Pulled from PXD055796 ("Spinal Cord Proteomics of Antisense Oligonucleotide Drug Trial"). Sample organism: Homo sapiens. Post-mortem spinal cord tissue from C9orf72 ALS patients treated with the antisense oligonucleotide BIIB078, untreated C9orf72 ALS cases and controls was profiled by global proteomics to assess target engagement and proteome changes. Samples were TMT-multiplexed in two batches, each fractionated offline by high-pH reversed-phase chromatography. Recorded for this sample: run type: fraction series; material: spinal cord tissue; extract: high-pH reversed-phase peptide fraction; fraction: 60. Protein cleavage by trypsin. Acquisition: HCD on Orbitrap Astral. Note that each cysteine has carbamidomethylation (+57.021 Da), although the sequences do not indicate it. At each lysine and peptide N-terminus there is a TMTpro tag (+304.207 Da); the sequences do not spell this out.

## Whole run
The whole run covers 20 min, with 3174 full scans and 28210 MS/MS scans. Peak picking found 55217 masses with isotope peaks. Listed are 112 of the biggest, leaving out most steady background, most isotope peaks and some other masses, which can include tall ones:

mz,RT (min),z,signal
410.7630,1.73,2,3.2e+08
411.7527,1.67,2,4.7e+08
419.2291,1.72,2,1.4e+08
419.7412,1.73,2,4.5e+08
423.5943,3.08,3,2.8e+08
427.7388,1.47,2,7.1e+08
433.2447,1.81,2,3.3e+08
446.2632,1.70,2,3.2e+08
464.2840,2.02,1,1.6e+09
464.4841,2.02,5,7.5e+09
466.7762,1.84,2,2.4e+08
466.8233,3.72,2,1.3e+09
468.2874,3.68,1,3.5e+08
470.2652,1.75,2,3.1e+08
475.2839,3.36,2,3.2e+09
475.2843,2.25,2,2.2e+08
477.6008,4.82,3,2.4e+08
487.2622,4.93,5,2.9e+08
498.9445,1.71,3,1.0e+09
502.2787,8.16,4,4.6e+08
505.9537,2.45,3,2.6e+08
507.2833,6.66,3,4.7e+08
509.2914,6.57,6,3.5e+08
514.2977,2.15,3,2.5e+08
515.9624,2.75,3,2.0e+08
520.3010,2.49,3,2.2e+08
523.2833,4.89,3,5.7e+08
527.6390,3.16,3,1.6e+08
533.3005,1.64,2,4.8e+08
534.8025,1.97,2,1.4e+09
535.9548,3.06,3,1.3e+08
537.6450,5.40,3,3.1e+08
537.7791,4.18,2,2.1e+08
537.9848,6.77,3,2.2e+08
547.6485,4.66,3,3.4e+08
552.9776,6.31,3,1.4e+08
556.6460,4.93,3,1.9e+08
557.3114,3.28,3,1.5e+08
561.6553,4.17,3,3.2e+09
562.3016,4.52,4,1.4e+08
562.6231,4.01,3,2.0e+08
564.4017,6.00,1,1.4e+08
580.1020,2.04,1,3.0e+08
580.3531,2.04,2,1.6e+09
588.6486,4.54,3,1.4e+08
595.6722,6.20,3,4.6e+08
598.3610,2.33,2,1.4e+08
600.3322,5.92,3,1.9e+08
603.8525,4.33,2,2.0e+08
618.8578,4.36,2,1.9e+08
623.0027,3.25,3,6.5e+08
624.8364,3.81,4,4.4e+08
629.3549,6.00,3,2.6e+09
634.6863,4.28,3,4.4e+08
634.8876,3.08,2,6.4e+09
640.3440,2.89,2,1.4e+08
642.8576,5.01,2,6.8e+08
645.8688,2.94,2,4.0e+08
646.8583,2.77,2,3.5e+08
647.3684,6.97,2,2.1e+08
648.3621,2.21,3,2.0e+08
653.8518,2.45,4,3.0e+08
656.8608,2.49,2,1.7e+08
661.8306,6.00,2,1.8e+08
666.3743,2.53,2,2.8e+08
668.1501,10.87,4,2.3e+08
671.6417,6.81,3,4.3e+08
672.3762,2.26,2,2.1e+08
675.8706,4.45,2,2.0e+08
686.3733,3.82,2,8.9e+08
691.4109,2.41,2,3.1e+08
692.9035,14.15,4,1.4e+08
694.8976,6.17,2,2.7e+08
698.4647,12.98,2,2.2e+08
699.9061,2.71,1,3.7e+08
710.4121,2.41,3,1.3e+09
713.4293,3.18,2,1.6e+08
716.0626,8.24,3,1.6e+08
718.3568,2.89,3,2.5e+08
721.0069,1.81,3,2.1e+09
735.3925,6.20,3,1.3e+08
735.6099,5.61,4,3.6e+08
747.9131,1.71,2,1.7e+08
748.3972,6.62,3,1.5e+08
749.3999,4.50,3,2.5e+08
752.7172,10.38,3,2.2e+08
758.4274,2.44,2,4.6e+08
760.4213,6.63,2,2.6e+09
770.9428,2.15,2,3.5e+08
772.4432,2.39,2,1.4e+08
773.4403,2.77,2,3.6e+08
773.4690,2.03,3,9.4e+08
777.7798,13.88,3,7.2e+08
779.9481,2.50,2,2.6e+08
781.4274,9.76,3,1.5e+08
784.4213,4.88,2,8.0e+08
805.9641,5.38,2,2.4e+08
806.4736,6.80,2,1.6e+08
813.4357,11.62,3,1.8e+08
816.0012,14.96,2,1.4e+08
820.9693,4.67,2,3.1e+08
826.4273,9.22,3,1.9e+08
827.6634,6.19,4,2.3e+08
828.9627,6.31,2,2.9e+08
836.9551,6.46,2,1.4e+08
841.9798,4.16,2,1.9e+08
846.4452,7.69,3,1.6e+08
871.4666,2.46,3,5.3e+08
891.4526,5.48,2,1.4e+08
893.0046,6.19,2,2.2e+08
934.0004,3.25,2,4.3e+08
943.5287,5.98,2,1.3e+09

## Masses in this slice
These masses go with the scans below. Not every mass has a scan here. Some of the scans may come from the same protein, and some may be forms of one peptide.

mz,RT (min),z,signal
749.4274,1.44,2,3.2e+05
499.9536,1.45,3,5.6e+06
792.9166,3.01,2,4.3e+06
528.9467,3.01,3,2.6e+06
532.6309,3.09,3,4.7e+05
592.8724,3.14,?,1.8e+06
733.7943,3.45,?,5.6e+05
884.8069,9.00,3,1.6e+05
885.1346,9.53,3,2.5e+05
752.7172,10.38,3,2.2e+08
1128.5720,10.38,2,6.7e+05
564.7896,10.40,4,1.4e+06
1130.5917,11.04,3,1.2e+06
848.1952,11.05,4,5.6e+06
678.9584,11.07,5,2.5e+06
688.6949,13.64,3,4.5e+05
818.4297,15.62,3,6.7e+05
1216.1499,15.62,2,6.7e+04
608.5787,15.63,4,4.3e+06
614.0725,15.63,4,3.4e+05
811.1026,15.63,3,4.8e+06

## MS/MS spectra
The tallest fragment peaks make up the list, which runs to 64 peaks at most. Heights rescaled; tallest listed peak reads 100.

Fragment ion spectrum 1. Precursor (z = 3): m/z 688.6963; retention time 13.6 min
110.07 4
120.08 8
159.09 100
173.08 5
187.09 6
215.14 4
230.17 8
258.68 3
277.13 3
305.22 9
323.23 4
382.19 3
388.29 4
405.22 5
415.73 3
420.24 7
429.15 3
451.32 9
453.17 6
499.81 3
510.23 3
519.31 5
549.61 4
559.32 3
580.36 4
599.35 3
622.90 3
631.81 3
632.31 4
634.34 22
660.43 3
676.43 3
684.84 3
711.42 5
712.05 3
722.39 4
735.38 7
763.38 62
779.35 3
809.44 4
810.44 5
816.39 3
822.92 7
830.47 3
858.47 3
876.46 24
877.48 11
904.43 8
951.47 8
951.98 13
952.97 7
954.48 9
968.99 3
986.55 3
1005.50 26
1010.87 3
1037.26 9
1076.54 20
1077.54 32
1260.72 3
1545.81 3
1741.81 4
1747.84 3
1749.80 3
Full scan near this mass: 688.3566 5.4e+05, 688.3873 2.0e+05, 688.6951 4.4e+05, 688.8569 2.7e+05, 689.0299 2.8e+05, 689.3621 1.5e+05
Sequence: DVDEIEAWISEK with a sodium ion in place of a proton (+21.982 Da) (unlocalised) (0.90)
Assignments:
110.07 4 <?>
120.08 8 <?>
159.09 100 <W immonium>
173.08 5 <?>
187.09 6 <?>
215.14 4 <?>
230.17 8 <?>
258.68 3 <?>
277.13 3 <?>
305.22 9 <?>
323.23 4 <?>
382.19 3 <?>
388.29 4 <?>
405.22 5 <?>
415.73 3 <?>
420.24 7 <b1+>
429.15 3 <?>
451.32 9 <y1+>
453.17 6 <?>
499.81 3 <?>
510.23 3 <?>
519.31 5 <b2+>
549.61 4 <?>
559.32 3 <?>
580.36 4 <?>
599.35 3 <?>
622.90 3 <?>
631.81 3 <?>
632.31 4 <?>
634.34 22 <b3+>
660.43 3 <?>
676.43 3 <?>
684.84 3 <?>
711.42 5 <?>
712.05 3 <?>
722.39 4 <?>
735.38 7 <a4+>
763.38 62 <b4+>
779.35 3 <?>
809.44 4 <?>
810.44 5 <?>
816.39 3 <?>
822.92 7 <y11++>
830.47 3 <?>
858.47 3 <?>
876.46 24 <b5+>
877.48 11 <?>
904.43 8 <?>
951.47 8 <?>
951.98 13 <?>
952.97 7 <?>
954.48 9 <?>
968.99 3 <?>
986.55 3 <?>
1005.50 26 <b6+>
1010.87 3 <?>
1037.26 9 <?>
1076.54 20 <b7+>
1077.54 32 <?>
1260.72 3 <?>
1545.81 3 <?>
1741.81 4 <?>
1747.84 3 <?>
1749.80 3 <?>

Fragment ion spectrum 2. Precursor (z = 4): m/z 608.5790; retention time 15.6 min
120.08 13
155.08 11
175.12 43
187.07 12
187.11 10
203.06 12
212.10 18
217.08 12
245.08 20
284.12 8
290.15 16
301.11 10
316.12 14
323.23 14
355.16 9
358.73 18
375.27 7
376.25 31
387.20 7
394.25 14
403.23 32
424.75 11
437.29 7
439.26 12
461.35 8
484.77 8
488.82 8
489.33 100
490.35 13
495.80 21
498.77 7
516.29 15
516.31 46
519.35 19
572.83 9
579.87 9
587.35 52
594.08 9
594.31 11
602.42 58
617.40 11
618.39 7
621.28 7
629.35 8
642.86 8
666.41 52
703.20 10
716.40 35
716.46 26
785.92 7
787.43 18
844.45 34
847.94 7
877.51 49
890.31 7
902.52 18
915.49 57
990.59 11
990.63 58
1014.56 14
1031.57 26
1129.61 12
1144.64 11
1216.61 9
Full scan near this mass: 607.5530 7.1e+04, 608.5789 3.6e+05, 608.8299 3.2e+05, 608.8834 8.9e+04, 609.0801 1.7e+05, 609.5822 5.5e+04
Sequence: ALINADELASDVAGAEALLDR (0.99)
Assignments:
120.08 13 <?>
155.08 11 <?>
175.12 43 <y1+>
187.07 12 <int. AD>
187.11 10 <?>
203.06 12 <int. SD>
212.10 18 <?>
217.08 12 <int. DE-CO>
245.08 20 <int. DE>
284.12 8 <?>
290.15 16 <y2+>
301.11 10 <int. NAD>
316.12 14 <?>
323.23 14 <?>
355.16 9 <?>
358.73 18 <?>
375.27 7 <?>
376.25 31 <b1+>
387.20 7 <?>
394.25 14 <?>
403.23 32 <y3+>
424.75 11 <?>
437.29 7 <?>
439.26 12 <?>
461.35 8 <?>
484.77 8 <?>
488.82 8 <?>
489.33 100 <b2+>
490.35 13 <?>
495.80 21 <?>
498.77 7 <y10-H2O++>
516.29 15 <?>
516.31 46 <y4+>
519.35 19 <?>
572.83 9 <?>
579.87 9 <?>
587.35 52 <y5+>
594.08 9 <?>
594.31 11 <?>
602.42 58 <b3+>
617.40 11 <?>
618.39 7 <?>
621.28 7 <?>
629.35 8 <?>
642.86 8 <?>
666.41 52 <?>
703.20 10 <?>
716.40 35 <y6+>
716.46 26 <b4+>
785.92 7 <?>
787.43 18 <y7+>
844.45 34 <y8+>
847.94 7 <?>
877.51 49 <?>
890.31 7 <?>
902.52 18 <b6+>
915.49 57 <y9+>
990.59 11 <?>
990.63 58 <?>
1014.56 14 <y10+>
1031.57 26 <b7+>
1129.61 12 <?>
1144.64 11 <b8+>
1216.61 9 <y12+>

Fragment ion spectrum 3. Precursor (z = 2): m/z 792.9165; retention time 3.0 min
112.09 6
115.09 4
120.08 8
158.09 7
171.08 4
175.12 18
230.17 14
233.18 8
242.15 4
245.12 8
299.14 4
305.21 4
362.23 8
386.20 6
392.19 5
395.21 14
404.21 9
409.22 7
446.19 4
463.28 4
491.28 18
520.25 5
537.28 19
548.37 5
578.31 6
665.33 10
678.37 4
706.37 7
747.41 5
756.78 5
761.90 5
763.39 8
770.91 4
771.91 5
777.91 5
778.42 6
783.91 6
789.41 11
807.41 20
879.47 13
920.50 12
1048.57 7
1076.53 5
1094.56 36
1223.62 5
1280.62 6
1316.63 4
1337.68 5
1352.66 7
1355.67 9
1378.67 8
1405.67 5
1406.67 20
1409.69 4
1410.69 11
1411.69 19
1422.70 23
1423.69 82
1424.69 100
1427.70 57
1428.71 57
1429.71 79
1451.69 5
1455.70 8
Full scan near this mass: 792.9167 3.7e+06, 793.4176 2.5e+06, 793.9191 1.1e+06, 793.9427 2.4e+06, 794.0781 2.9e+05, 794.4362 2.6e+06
Sequence: GESQTLQQFSR (0.99)
Assignments:
112.09 6 <R-NH3 immonium>
115.09 4 <?>
120.08 8 <F immonium>
158.09 7 <y1-NH3+>
171.08 4 <?>
175.12 18 <y1+>
230.17 14 <?>
233.18 8 <?>
242.15 4 <?>
245.12 8 <y2-NH3+>
299.14 4 <?>
305.21 4 <cleaved tag>
362.23 8 <b1+>
386.20 6 <?>
392.19 5 <y3-NH3+>
395.21 14 <?>
404.21 9 <?>
409.22 7 <y3+>
446.19 4 <int. ESQT>
463.28 4 <a2+>
491.28 18 <b2+>
520.25 5 <y4-NH3+>
537.28 19 <y4+>
548.37 5 <?>
578.31 6 <b3+>
665.33 10 <y5+>
678.37 4 <a4+>
706.37 7 <b4+>
747.41 5 <?>
756.78 5 <?>
761.90 5 <?>
763.39 8 <?>
770.91 4 <?>
771.91 5 <?>
777.91 5 <?>
778.42 6 <y6+>
783.91 6 <precursor-H2O++>
789.41 11 <b5-H2O+>
807.41 20 <b5+>
879.47 13 <y7+>
920.50 12 <b6+>
1048.57 7 <b7+>
1076.53 5 <y9-H2O+>
1094.56 36 <y9+>
1223.62 5 <?>
1280.62 6 <?>
1316.63 4 <?>
1337.68 5 <?>
1352.66 7 <?>
1355.67 9 <?>
1378.67 8 <?>
1405.67 5 <?>
1406.67 20 <?>
1409.69 4 <?>
1410.69 11 <?>
1411.69 19 <?>
1422.70 23 <?>
1423.69 82 <?>
1424.69 100 <?>
1427.70 57 <?>
1428.71 57 <?>
1429.71 79 <?>
1451.69 5 <?>
1455.70 8 <?>

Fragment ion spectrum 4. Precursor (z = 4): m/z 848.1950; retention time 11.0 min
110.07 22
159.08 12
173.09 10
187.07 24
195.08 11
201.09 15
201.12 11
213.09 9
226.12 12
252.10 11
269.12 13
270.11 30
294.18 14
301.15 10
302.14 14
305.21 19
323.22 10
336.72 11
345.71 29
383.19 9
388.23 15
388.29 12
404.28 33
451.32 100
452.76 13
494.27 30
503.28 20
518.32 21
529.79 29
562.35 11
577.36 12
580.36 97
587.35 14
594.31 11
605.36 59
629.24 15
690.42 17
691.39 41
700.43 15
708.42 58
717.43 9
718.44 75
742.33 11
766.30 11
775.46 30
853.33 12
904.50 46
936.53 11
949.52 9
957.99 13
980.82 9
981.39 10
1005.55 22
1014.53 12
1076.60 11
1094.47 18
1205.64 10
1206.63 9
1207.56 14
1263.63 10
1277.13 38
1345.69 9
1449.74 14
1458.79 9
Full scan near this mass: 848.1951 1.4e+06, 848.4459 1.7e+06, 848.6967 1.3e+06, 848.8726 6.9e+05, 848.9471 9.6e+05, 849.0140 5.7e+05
Sequence: VNSLGETAERLIQ(+0.98)SHPESAEDLQEK (0.60) or VNSLGETAERLIQSHPESAEDLQEK with an M+1 precursor (0.30)
Assignments (best match):
110.07 22 <H immonium>
159.08 12 <int. SA>
173.09 10 <int. TA>
187.07 24 <int. GE>
195.08 11 <?>
201.09 15 <int. AE>
201.12 11 <int. SL>
213.09 9 <?>
226.12 12 <?>
252.10 11 <?>
269.12 13 <?>
270.11 30 <?>
294.18 14 <?>
301.15 10 <?>
302.14 14 <int. ETA>
305.21 19 <cleaved tag>
323.22 10 <?>
336.72 11 <?>
345.71 29 <y3-H2O++>
383.19 9 <?>
388.23 15 <?>
388.29 12 <?>
404.28 33 <b1+>
451.32 100 <y1+>
452.76 13 <?>
494.27 30 <?>
503.28 20 <?>
518.32 21 <b2+>
529.79 29 <?>
562.35 11 <y2-H2O+>
577.36 12 <a3+>
580.36 97 <y2+>
587.35 14 <b3-H2O+>
594.31 11 <?>
605.36 59 <b3+>
629.24 15 <int. PESAED>
690.42 17 <?>
691.39 41 <y3-NH3+>
700.43 15 <b4-H2O+>
708.42 58 <y3+>
717.43 9 <?>
718.44 75 <b4+>
742.33 11 <?>
766.30 11 <?>
775.46 30 <b5+>
853.33 12 <?>
904.50 46 <b6+>
936.53 11 <y5+>
949.52 9 <?>
957.99 13 <?>
980.82 9 <?>
981.39 10 <?>
1005.55 22 <b7+>
1014.53 12 <?>
1076.60 11 <b8+>
1094.47 18 <?>
1205.64 10 <?>
1206.63 9 <?>
1207.56 14 <?>
1263.63 10 <?>
1277.13 38 <?>
1345.69 9 <?>
1449.74 14 <y10+>
1458.79 9 <?>

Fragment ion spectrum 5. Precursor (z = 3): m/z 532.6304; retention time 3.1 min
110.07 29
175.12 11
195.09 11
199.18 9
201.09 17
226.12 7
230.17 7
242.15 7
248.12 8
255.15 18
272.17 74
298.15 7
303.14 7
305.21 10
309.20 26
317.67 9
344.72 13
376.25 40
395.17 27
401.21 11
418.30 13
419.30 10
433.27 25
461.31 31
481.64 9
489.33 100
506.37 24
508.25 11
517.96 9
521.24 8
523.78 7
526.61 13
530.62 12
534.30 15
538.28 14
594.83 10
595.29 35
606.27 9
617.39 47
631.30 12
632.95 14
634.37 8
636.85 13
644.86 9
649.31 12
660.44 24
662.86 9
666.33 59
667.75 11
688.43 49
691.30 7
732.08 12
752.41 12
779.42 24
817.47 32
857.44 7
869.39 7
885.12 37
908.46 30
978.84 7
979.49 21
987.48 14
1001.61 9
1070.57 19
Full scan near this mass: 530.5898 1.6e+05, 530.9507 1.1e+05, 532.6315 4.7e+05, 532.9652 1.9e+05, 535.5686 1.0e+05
Sequence: ALQAEIAGHEPR (0.99)
Assignments:
110.07 29 <H immonium>
175.12 11 <y1+>
195.09 11 <int. GH>
199.18 9 <?>
201.09 17 <int. AE>
226.12 7 <?>
230.17 7 <?>
242.15 7 <int. LQ>
248.12 8 <?>
255.15 18 <y2-NH3+>
272.17 74 <y2+>
298.15 7 <y5++>
303.14 7 <?>
305.21 10 <cleaved tag>
309.20 26 <?>
317.67 9 <?>
344.72 13 <?>
376.25 40 <b1+>
395.17 27 <int. AGHE>
401.21 11 <y3+>
418.30 13 <?>
419.30 10 <?>
433.27 25 <?>
461.31 31 <?>
481.64 9 <?>
489.33 100 <b2+>
506.37 24 <?>
508.25 11 <?>
517.96 9 <?>
521.24 8 <y4-NH3+>
523.78 7 <?>
526.61 13 <?>
530.62 12 <?>
534.30 15 <?>
538.28 14 <?>
594.83 10 <?>
595.29 35 <y5+>
606.27 9 <?>
617.39 47 <b3+>
631.30 12 <?>
632.95 14 <?>
634.37 8 <?>
636.85 13 <?>
644.86 9 <?>
649.31 12 <y6-NH3+>
660.44 24 <a4+>
662.86 9 <b10++>
666.33 59 <y6+>
667.75 11 <?>
688.43 49 <b4+>
691.30 7 <?>
732.08 12 <?>
752.41 12 <?>
779.42 24 <y7+>
817.47 32 <b5+>
857.44 7 <?>
869.39 7 <?>
885.12 37 <?>
908.46 30 <y8+>
978.84 7 <?>
979.49 21 <y9+>
987.48 14 <?>
1001.61 9 <?>
1070.57 19 <?>

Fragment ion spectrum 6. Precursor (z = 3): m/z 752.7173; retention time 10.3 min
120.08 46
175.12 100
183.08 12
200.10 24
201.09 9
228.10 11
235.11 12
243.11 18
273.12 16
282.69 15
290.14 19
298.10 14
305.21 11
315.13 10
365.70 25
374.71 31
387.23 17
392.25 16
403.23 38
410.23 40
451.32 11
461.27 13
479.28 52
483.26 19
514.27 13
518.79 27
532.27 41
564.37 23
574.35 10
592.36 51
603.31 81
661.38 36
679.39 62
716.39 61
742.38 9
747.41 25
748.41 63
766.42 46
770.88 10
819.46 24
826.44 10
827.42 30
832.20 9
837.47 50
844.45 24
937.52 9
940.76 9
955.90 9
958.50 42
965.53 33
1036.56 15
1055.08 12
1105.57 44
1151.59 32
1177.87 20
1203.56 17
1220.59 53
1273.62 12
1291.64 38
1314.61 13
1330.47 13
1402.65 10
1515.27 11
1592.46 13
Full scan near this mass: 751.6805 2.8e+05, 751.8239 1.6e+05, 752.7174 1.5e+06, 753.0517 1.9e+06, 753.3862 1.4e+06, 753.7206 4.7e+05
Sequence: SSLSSAQADFNQLAELDR (0.99)
Assignments:
120.08 46 <F immonium>
175.12 100 <y1+>
183.08 12 <int. AE-H2O>
200.10 24 <int. AQ>
201.09 9 <int. AE>
228.10 11 <?>
235.11 12 <?>
243.11 18 <int. NQ>
273.12 16 <y2-NH3+>
282.69 15 <?>
290.14 19 <y2+>
298.10 14 <?>
305.21 11 <cleaved tag>
315.13 10 <int. QAD>
365.70 25 <?>
374.71 31 <?>
387.23 17 <?>
392.25 16 <b1+>
403.23 38 <y3+>
410.23 40 <?>
451.32 11 <?>
461.27 13 <b2-H2O+>
479.28 52 <b2+>
483.26 19 <?>
514.27 13 <y4-H2O+>
518.79 27 <?>
532.27 41 <y4+>
564.37 23 <a3+>
574.35 10 <b3-H2O+>
592.36 51 <b3+>
603.31 81 <y5+>
661.38 36 <b4-H2O+>
679.39 62 <b4+>
716.39 61 <y6+>
742.38 9 <?>
747.41 25 <?>
748.41 63 <b5-H2O+>
766.42 46 <b5+>
770.88 10 <?>
819.46 24 <b6-H2O+>
826.44 10 <y7-H2O+>
827.42 30 <y7-NH3+>
832.20 9 <?>
837.47 50 <b6+>
844.45 24 <y7+>
937.52 9 <a7+>
940.76 9 <?>
955.90 9 <?>
958.50 42 <y8+>
965.53 33 <b7+>
1036.56 15 <b8+>
1055.08 12 <?>
1105.57 44 <y9+>
1151.59 32 <b9+>
1177.87 20 <?>
1203.56 17 <y10-NH3+>
1220.59 53 <y10+>
1273.62 12 <y11-H2O+>
1291.64 38 <y11+>
1314.61 13 <?>
1330.47 13 <?>
1402.65 10 <y12-NH3+>
1515.27 11 <?>
1592.46 13 <?>

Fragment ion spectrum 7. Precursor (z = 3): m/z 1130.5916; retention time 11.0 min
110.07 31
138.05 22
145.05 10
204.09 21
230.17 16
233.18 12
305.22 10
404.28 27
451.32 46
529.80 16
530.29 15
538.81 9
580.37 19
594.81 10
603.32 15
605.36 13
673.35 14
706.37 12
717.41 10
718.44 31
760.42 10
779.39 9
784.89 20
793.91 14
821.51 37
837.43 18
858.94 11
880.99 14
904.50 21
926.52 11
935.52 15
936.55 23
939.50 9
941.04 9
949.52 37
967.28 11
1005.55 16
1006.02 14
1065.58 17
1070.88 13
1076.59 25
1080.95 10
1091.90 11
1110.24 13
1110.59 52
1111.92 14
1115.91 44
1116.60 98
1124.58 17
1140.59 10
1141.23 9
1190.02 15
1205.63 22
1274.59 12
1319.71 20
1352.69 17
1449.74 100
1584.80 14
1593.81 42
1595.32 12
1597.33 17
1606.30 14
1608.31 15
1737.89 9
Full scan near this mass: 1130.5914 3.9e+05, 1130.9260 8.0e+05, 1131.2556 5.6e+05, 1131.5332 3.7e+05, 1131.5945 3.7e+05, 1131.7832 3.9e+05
Sequence: VNSLGETAERLIQ(+0.98)SHPESAEDLQEK (0.80) or VNSLGETAERLIQSHPESAEDLQEK with an M+1 precursor (0.05)
Assignments (best match):
110.07 31 <H immonium>
138.05 22 <?>
145.05 10 <?>
204.09 21 <?>
230.17 16 <?>
233.18 12 <?>
305.22 10 <?>
404.28 27 <b1+>
451.32 46 <y1+>
529.80 16 <?>
530.29 15 <?>
538.81 9 <?>
580.37 19 <y2+>
594.81 10 <?>
603.32 15 <y8-H2O++>
605.36 13 <b3+>
673.35 14 <?>
706.37 12 <?>
717.41 10 <?>
718.44 31 <b4+>
760.42 10 <?>
779.39 9 <?>
784.89 20 <y11-H2O++>
793.91 14 <y11++>
821.51 37 <y4+>
837.43 18 <y12++>
858.94 11 <?>
880.99 14 <?>
904.50 21 <b6+>
926.52 11 <?>
935.52 15 <?>
936.55 23 <y5+>
939.50 9 <?>
941.04 9 <?>
949.52 37 <?>
967.28 11 <?>
1005.55 16 <b7+>
1006.02 14 <y15-H2O++>
1065.58 17 <y6+>
1070.88 13 <?>
1076.59 25 <b8+>
1080.95 10 <?>
1091.90 11 <?>
1110.24 13 <?>
1110.59 52 <?>
1111.92 14 <?>
1115.91 44 <?>
1116.60 98 <?>
1124.58 17 <precursor-H2O+++>
1140.59 10 <?>
1141.23 9 <?>
1190.02 15 <?>
1205.63 22 <b9+>
1274.59 12 <?>
1319.71 20 <?>
1352.69 17 <y9+>
1449.74 100 <y10+>
1584.80 14 <?>
1593.81 42 <?>
1595.32 12 <?>
1597.33 17 <?>
1606.30 14 <?>
1608.31 15 <?>
1737.89 9 <?>

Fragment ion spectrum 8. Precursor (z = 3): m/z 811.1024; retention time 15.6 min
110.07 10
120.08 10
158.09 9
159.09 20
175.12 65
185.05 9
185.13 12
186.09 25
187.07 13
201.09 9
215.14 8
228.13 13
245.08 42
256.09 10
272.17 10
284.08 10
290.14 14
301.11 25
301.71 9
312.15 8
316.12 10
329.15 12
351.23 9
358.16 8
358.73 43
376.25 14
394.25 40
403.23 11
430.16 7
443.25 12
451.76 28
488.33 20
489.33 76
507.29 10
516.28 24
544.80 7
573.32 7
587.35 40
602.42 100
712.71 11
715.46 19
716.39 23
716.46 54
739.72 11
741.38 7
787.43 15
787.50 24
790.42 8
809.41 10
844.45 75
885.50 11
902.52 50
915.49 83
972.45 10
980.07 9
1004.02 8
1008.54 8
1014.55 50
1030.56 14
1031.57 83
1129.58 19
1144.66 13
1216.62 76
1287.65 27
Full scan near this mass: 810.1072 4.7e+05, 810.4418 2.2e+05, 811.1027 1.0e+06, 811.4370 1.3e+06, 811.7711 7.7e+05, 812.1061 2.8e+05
The same neutral mass as scan 2, in a different charge state and at about the same time. Recurring here: that scan's y3+, y5+, y6+, y7+, y8+, y9+, y10+ and y12+.
Sequence: ALINADELASDVAGAEALLDR (0.99)
Assignments:
110.07 10 <?>
120.08 10 <?>
158.09 9 <y1-NH3+>
159.09 20 <?>
175.12 65 <y1+>
185.05 9 <?>
185.13 12 <int. LA>
186.09 25 <int. NA>
187.07 13 <int. AD>
201.09 9 <int. AE>
215.14 8 <?>
228.13 13 <int. IN>
245.08 42 <int. DE>
256.09 10 <?>
272.17 10 <?>
284.08 10 <?>
290.14 14 <y2+>
301.11 25 <int. NAD>
301.71 9 <?>
312.15 8 <?>
316.12 10 <?>
329.15 12 <?>
351.23 9 <?>
358.16 8 <int. DEL>
358.73 43 <?>
376.25 14 <b1+>
394.25 40 <?>
403.23 11 <y3+>
430.16 7 <int. NADE>
443.25 12 <?>
451.76 28 <?>
488.33 20 <?>
489.33 76 <b2+>
507.29 10 <?>
516.28 24 <?>
544.80 7 <?>
573.32 7 <?>
587.35 40 <y5+>
602.42 100 <b3+>
712.71 11 <?>
715.46 19 <?>
716.39 23 <y6+>
716.46 54 <b4+>
739.72 11 <?>
741.38 7 <?>
787.43 15 <y7+>
787.50 24 <b5+>
790.42 8 <?>
809.41 10 <?>
844.45 75 <y8+>
885.50 11 <b6-NH3+>
902.52 50 <b6+>
915.49 83 <y9+>
972.45 10 <?>
980.07 9 <?>
1004.02 8 <?>
1008.54 8 <?>
1014.55 50 <y10+>
1030.56 14 <?>
1031.57 83 <b7+>
1129.58 19 <y11+>
1144.66 13 <?>
1216.62 76 <y12+>
1287.65 27 <y13+>

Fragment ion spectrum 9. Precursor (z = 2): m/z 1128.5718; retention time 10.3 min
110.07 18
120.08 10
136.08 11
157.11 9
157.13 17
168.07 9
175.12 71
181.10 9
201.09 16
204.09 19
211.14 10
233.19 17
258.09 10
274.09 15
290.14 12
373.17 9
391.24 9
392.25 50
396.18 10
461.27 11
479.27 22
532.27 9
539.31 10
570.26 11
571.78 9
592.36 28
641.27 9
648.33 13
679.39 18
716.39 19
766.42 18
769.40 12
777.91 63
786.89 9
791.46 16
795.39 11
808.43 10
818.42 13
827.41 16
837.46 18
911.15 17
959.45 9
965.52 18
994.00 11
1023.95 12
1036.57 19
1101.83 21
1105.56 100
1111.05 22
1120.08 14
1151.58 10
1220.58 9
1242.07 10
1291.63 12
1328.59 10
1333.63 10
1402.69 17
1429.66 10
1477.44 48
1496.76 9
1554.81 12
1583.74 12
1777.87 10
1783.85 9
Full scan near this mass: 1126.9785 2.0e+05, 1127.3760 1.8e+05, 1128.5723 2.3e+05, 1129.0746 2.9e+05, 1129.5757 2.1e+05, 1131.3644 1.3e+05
Same neutral mass as scan 6, at another charge and at about the same time. The peaks in common include that scan's b9+, y1+, y2+, y4+, y6+, y9+, y10+ and y11+.
Sequence: SSLSSAQADFNQLAELDR (0.99)
Assignments:
110.07 18 <?>
120.08 10 <F immonium>
136.08 11 <?>
157.11 9 <y1-H2O+>
157.13 17 <?>
168.07 9 <?>
175.12 71 <y1+>
181.10 9 <?>
201.09 16 <int. AE>
204.09 19 <?>
211.14 10 <?>
233.19 17 <?>
258.09 10 <?>
274.09 15 <?>
290.14 12 <y2+>
373.17 9 <?>
391.24 9 <?>
392.25 50 <b1+>
396.18 10 <?>
461.27 11 <b2-H2O+>
479.27 22 <b2+>
532.27 9 <y4+>
539.31 10 <?>
570.26 11 <?>
571.78 9 <?>
592.36 28 <b3+>
641.27 9 <?>
648.33 13 <?>
679.39 18 <b4+>
716.39 19 <y6+>
766.42 18 <b5+>
769.40 12 <?>
777.91 63 <?>
786.89 9 <?>
791.46 16 <?>
795.39 11 <?>
808.43 10 <?>
818.42 13 <?>
827.41 16 <y7-NH3+>
837.46 18 <b6+>
911.15 17 <?>
959.45 9 <?>
965.52 18 <b7+>
994.00 11 <?>
1023.95 12 <?>
1036.57 19 <?>
1101.83 21 <?>
1105.56 100 <y9+>
1111.05 22 <?>
1120.08 14 <?>
1151.58 10 <b9+>
1220.58 9 <y10+>
1242.07 10 <?>
1291.63 12 <y11+>
1328.59 10 <?>
1333.63 10 <?>
1402.69 17 <?>
1429.66 10 <?>
1477.44 48 <?>
1496.76 9 <?>
1554.81 12 <?>
1583.74 12 <?>
1777.87 10 <y16+>
1783.85 9 <?>

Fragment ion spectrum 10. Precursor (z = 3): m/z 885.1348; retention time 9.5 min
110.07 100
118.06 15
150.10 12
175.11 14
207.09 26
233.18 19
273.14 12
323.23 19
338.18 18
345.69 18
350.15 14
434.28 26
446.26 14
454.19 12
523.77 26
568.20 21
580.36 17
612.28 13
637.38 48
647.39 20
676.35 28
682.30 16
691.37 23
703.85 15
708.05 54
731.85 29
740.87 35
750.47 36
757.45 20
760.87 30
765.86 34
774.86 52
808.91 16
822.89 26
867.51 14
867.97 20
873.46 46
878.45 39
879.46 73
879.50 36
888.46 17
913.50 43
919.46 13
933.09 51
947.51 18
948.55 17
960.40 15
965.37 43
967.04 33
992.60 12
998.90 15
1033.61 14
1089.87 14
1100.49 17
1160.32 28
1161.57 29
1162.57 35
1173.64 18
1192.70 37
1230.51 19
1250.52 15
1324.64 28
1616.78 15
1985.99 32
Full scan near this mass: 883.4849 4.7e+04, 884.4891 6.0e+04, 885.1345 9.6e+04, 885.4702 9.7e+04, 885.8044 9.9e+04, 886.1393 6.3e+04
Sequence: Q(+0.98)EQIDNQYHSLLELGEK (0.65) or QEQ(+0.98)IDNQYHSLLELGEK (0.30)
Assignments (best match):
110.07 100 <H immonium>
118.06 15 <?>
150.10 12 <?>
175.11 14 <?>
207.09 26 <?>
233.18 19 <?>
273.14 12 <?>
323.23 19 <?>
338.18 18 <?>
345.69 18 <?>
350.15 14 <?>
434.28 26 <?>
446.26 14 <?>
454.19 12 <?>
523.77 26 <?>
568.20 21 <?>
580.36 17 <y2+>
612.28 13 <?>
637.38 48 <y3+>
647.39 20 <?>
676.35 28 <?>
682.30 16 <?>
691.37 23 <?>
703.85 15 <?>
708.05 54 <?>
731.85 29 <?>
740.87 35 <?>
750.47 36 <y4+>
757.45 20 <?>
760.87 30 <?>
765.86 34 <b10-H2O++>
774.86 52 <b10++>
808.91 16 <?>
822.89 26 <b11-NH3++>
867.51 14 <?>
867.97 20 <y12++>
873.46 46 <?>
878.45 39 <?>
879.46 73 <precursor-NH3+++>
879.50 36 <y5+>
888.46 17 <?>
913.50 43 <?>
919.46 13 <b5+>
933.09 51 <?>
947.51 18 <?>
948.55 17 <?>
960.40 15 <?>
965.37 43 <?>
967.04 33 <?>
992.60 12 <y6+>
998.90 15 <?>
1033.61 14 <?>
1089.87 14 <?>
1100.49 17 <?>
1160.32 28 <?>
1161.57 29 <b7+>
1162.57 35 <b7+ iso1>
1173.64 18 <?>
1192.70 37 <y8+>
1230.51 19 <?>
1250.52 15 <?>
1324.64 28 <b8+>
1616.78 15 <?>
1985.99 32 <?>

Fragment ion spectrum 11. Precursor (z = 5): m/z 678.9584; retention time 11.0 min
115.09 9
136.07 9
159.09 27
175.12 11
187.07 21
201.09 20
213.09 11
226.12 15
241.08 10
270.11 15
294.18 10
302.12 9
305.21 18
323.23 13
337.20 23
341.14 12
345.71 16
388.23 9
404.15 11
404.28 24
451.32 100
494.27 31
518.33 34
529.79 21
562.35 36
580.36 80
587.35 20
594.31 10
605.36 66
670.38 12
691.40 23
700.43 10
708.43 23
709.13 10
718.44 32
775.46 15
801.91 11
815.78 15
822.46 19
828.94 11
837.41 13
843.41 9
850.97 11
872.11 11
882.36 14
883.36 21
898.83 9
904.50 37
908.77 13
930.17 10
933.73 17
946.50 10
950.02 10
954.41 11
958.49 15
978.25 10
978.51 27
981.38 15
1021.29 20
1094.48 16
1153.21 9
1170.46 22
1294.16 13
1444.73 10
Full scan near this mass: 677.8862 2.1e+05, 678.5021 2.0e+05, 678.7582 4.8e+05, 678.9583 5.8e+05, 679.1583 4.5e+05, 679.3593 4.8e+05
Sequence: VNSLGETAERLIQ(+0.98)SHPESAEDLQEK with an M+1 precursor (0.80)
Assignments:
115.09 9 <?>
136.07 9 <?>
159.09 27 <?>
175.12 11 <?>
187.07 21 <int. GE>
201.09 20 <int. AE>
213.09 11 <?>
226.12 15 <?>
241.08 10 <?>
270.11 15 <?>
294.18 10 <?>
302.12 9 <?>
305.21 18 <cleaved tag>
323.23 13 <?>
337.20 23 <?>
341.14 12 <?>
345.71 16 <y3-H2O++>
388.23 9 <?>
404.15 11 <?>
404.28 24 <b1+>
451.32 100 <y1+>
494.27 31 <?>
518.33 34 <b2+>
529.79 21 <?>
562.35 36 <y2-H2O+>
580.36 80 <y2+>
587.35 20 <b3-H2O+>
594.31 10 <?>
605.36 66 <b3+>
670.38 12 <?>
691.40 23 <y3-NH3+>
700.43 10 <b4-H2O+>
708.43 23 <y3+>
709.13 10 <?>
718.44 32 <b4+>
775.46 15 <b5+>
801.91 11 <?>
815.78 15 <?>
822.46 19 <?>
828.94 11 <?>
837.41 13 <y12++>
843.41 9 <?>
850.97 11 <?>
872.11 11 <?>
882.36 14 <?>
883.36 21 <?>
898.83 9 <?>
904.50 37 <b6+>
908.77 13 <?>
930.17 10 <?>
933.73 17 <?>
946.50 10 <?>
950.02 10 <?>
954.41 11 <?>
958.49 15 <y14++>
978.25 10 <?>
978.51 27 <?>
981.38 15 <?>
1021.29 20 <?>
1094.48 16 <?>
1153.21 9 <?>
1170.46 22 <?>
1294.16 13 <?>
1444.73 10 <?>

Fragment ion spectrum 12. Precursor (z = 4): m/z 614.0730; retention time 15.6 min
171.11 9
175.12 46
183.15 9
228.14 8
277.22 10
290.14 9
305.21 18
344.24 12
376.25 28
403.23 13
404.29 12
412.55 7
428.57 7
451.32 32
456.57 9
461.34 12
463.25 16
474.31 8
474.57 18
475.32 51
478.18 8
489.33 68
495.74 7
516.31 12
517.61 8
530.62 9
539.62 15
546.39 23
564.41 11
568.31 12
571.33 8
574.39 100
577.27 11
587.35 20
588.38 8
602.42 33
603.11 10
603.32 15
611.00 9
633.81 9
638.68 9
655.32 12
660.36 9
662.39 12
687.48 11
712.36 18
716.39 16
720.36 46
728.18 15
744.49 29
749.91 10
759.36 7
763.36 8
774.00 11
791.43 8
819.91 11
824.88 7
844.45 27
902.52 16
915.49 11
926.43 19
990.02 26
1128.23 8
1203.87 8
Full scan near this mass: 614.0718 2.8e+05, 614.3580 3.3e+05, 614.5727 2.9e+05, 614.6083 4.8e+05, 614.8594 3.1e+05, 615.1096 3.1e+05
Against scan 2, the neutral mass is about 21.98 Da heavier. Shared peaks include that scan's y1+, y2+, y3+, y4+, y5+, y6+, y8+ and y9+.
Sequence: ALINADELASDVAGAEALLDR and a sodium ion in place of a proton (+21.982 Da), position not fixed by the fragments (0.90)
Assignments:
171.11 9 <?>
175.12 46 <y1+>
183.15 9 <?>
228.14 8 <?>
277.22 10 <?>
290.14 9 <y2+>
305.21 18 <cleaved tag>
344.24 12 <?>
376.25 28 <b1+>
403.23 13 <y3+>
404.29 12 <?>
412.55 7 <?>
428.57 7 <?>
451.32 32 <?>
456.57 9 <?>
461.34 12 <a2+>
463.25 16 <?>
474.31 8 <?>
474.57 18 <?>
475.32 51 <?>
478.18 8 <?>
489.33 68 <b2+>
495.74 7 <?>
516.31 12 <y4+>
517.61 8 <?>
530.62 9 <?>
539.62 15 <?>
546.39 23 <?>
564.41 11 <?>
568.31 12 <?>
571.33 8 <?>
574.39 100 <?>
577.27 11 <?>
587.35 20 <y5+>
588.38 8 <?>
602.42 33 <b3+>
603.11 10 <?>
603.32 15 <?>
611.00 9 <?>
633.81 9 <?>
638.68 9 <?>
655.32 12 <y13++>
660.36 9 <?>
662.39 12 <?>
687.48 11 <?>
712.36 18 <?>
716.39 16 <y6+>
720.36 46 <?>
728.18 15 <?>
744.49 29 <?>
749.91 10 <?>
759.36 7 <?>
763.36 8 <?>
774.00 11 <?>
791.43 8 <?>
819.91 11 <?>
824.88 7 <y16-H2O++>
844.45 27 <y8+>
902.52 16 <b6+>
915.49 11 <y9+>
926.43 19 <y18++>
990.02 26 <?>
1128.23 8 <?>
1203.87 8 <?>

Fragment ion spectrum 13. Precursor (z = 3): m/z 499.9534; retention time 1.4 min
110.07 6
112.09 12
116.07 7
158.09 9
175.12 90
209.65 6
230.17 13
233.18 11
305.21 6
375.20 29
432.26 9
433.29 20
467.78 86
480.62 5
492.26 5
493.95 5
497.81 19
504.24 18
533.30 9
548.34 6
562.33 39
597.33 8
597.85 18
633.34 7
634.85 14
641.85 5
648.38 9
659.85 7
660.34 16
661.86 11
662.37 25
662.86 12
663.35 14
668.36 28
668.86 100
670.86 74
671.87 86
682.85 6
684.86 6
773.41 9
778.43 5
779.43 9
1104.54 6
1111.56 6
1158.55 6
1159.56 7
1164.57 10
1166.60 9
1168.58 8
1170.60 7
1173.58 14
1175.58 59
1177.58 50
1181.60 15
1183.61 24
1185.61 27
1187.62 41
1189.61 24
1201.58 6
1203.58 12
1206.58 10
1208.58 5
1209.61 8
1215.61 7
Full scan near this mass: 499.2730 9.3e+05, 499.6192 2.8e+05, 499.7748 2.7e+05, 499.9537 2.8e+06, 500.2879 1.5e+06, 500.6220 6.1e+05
Sequence: QKEEAER (0.85)
Assignments:
110.07 6 <?>
112.09 12 <R-NH3 immonium>
116.07 7 <?>
158.09 9 <y1-NH3+>
175.12 90 <y1+>
209.65 6 <?>
230.17 13 <?>
233.18 11 <?>
305.21 6 <cleaved tag>
375.20 29 <y3+>
432.26 9 <?>
433.29 20 <b2++>
467.78 86 <?>
480.62 5 <?>
492.26 5 <?>
493.95 5 <precursor-H2O+++>
497.81 19 <b3++>
504.24 18 <y4+>
533.30 9 <y6++>
548.34 6 <?>
562.33 39 <b4++>
597.33 8 <?>
597.85 18 <b5++>
633.34 7 <?>
634.85 14 <?>
641.85 5 <?>
648.38 9 <?>
659.85 7 <?>
660.34 16 <?>
661.86 11 <?>
662.37 25 <b6++>
662.86 12 <?>
663.35 14 <?>
668.36 28 <?>
668.86 100 <?>
670.86 74 <?>
671.87 86 <?>
682.85 6 <?>
684.86 6 <?>
773.41 9 <?>
778.43 5 <?>
779.43 9 <?>
1104.54 6 <?>
1111.56 6 <?>
1158.55 6 <?>
1159.56 7 <?>
1164.57 10 <?>
1166.60 9 <?>
1168.58 8 <?>
1170.60 7 <?>
1173.58 14 <?>
1175.58 59 <?>
1177.58 50 <?>
1181.60 15 <?>
1183.61 24 <?>
1185.61 27 <?>
1187.62 41 <?>
1189.61 24 <?>
1201.58 6 <?>
1203.58 12 <?>
1206.58 10 <?>
1208.58 5 <?>
1209.61 8 <?>
1215.61 7 <?>

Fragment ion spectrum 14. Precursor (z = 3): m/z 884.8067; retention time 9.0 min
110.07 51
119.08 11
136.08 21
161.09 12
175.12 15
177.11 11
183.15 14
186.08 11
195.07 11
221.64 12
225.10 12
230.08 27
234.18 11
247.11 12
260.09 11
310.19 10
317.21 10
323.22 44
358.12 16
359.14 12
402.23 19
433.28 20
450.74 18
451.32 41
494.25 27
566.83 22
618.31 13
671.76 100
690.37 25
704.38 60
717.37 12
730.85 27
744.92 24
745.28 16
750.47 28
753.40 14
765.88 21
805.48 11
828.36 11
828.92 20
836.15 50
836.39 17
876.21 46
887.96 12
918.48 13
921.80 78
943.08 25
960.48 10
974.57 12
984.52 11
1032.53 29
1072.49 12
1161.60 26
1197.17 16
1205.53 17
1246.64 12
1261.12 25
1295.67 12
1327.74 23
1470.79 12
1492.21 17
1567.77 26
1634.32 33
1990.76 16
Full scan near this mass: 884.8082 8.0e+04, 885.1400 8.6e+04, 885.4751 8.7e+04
Sequence: QEQIDNQYHSLLELGEK (0.90)
Assignments:
110.07 51 <H immonium>
119.08 11 <?>
136.08 21 <Y immonium>
161.09 12 <?>
175.12 15 <?>
177.11 11 <?>
183.15 14 <?>
186.08 11 <?>
195.07 11 <?>
221.64 12 <?>
225.10 12 <?>
230.08 27 <?>
234.18 11 <?>
247.11 12 <?>
260.09 11 <?>
310.19 10 <y3-H2O++>
317.21 10 <?>
323.22 44 <?>
358.12 16 <?>
359.14 12 <?>
402.23 19 <?>
433.28 20 <b1+>
450.74 18 <?>
451.32 41 <y1+>
494.25 27 <?>
566.83 22 <?>
618.31 13 <?>
671.76 100 <?>
690.37 25 <b3+>
704.38 60 <?>
717.37 12 <?>
730.85 27 <b9++>
744.92 24 <?>
745.28 16 <?>
750.47 28 <y4+>
753.40 14 <?>
765.88 21 <?>
805.48 11 <?>
828.36 11 <?>
828.92 20 <?>
836.15 50 <?>
836.39 17 <?>
876.21 46 <?>
887.96 12 <?>
918.48 13 <b5+>
921.80 78 <?>
943.08 25 <?>
960.48 10 <?>
974.57 12 <y6-H2O+>
984.52 11 <?>
1032.53 29 <b6+>
1072.49 12 <?>
1161.60 26 <?>
1197.17 16 <?>
1205.53 17 <?>
1246.64 12 <?>
1261.12 25 <?>
1295.67 12 <?>
1327.74 23 <?>
1470.79 12 <?>
1492.21 17 <?>
1567.77 26 <?>
1634.32 33 <?>
1990.76 16 <?>

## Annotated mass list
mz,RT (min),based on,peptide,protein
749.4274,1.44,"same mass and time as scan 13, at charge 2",QKEEAER,-
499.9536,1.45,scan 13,QKEEAER,-
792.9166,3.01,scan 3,GESQTLQQFSR,SPTAN1
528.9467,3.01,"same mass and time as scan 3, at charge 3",GESQTLQQFSR,SPTAN1
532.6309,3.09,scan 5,ALQAEIAGHEPR,SPTAN1
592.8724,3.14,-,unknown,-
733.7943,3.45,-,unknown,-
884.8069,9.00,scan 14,QEQIDNQYHSLLELGEK,a variant or close relative of SPTAN1
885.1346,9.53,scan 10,Q(+0.98)EQIDNQYHSLLELGEK (site uncertain),a variant or close relative of SPTAN1
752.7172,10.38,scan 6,SSLSSAQADFNQLAELDR,SPTAN1
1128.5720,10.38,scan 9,SSLSSAQADFNQLAELDR,SPTAN1
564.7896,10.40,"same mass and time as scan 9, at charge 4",SSLSSAQADFNQLAELDR,SPTAN1
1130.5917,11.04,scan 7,VNSLGETAERLIQ(+0.98)SHPESAEDLQEK (uncertain),SPTAN1
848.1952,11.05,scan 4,VNSLGETAERLIQ(+0.98)SHPESAEDLQEK (uncertain),SPTAN1
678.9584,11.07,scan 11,VNSLGETAERLIQ(+0.98)SHPESAEDLQEK with an M+1 precursor (uncertain),"SPTAN1, if the peptide is right"
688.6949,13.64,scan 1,"DVDEIEAWISEK, carrying a sodium ion in place of a proton (+21.982 Da) at an undetermined site",SPTAN1
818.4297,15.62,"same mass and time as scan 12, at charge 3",ALINADELASDVAGAEALLDR with a sodium ion in place of a proton (+21.982 Da); the site is not settled,SPTAN1
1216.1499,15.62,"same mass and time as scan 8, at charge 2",ALINADELASDVAGAEALLDR,SPTAN1
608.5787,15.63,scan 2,ALINADELASDVAGAEALLDR,SPTAN1
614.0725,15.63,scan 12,"ALINADELASDVAGAEALLDR and a sodium ion in place of a proton (+21.982 Da), position not fixed by the fragments",SPTAN1
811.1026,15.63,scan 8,ALINADELASDVAGAEALLDR,SPTAN1

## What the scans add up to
- Scans 1, 2, 3, 4, 5, 6, 7, 8, 9, 10, 12 and 14: 7 peptides of Spectrin alpha chain, non-erythrocytic 1 (SPTAN1, Q13813) or of its close relatives. Scan 11 may belong here too.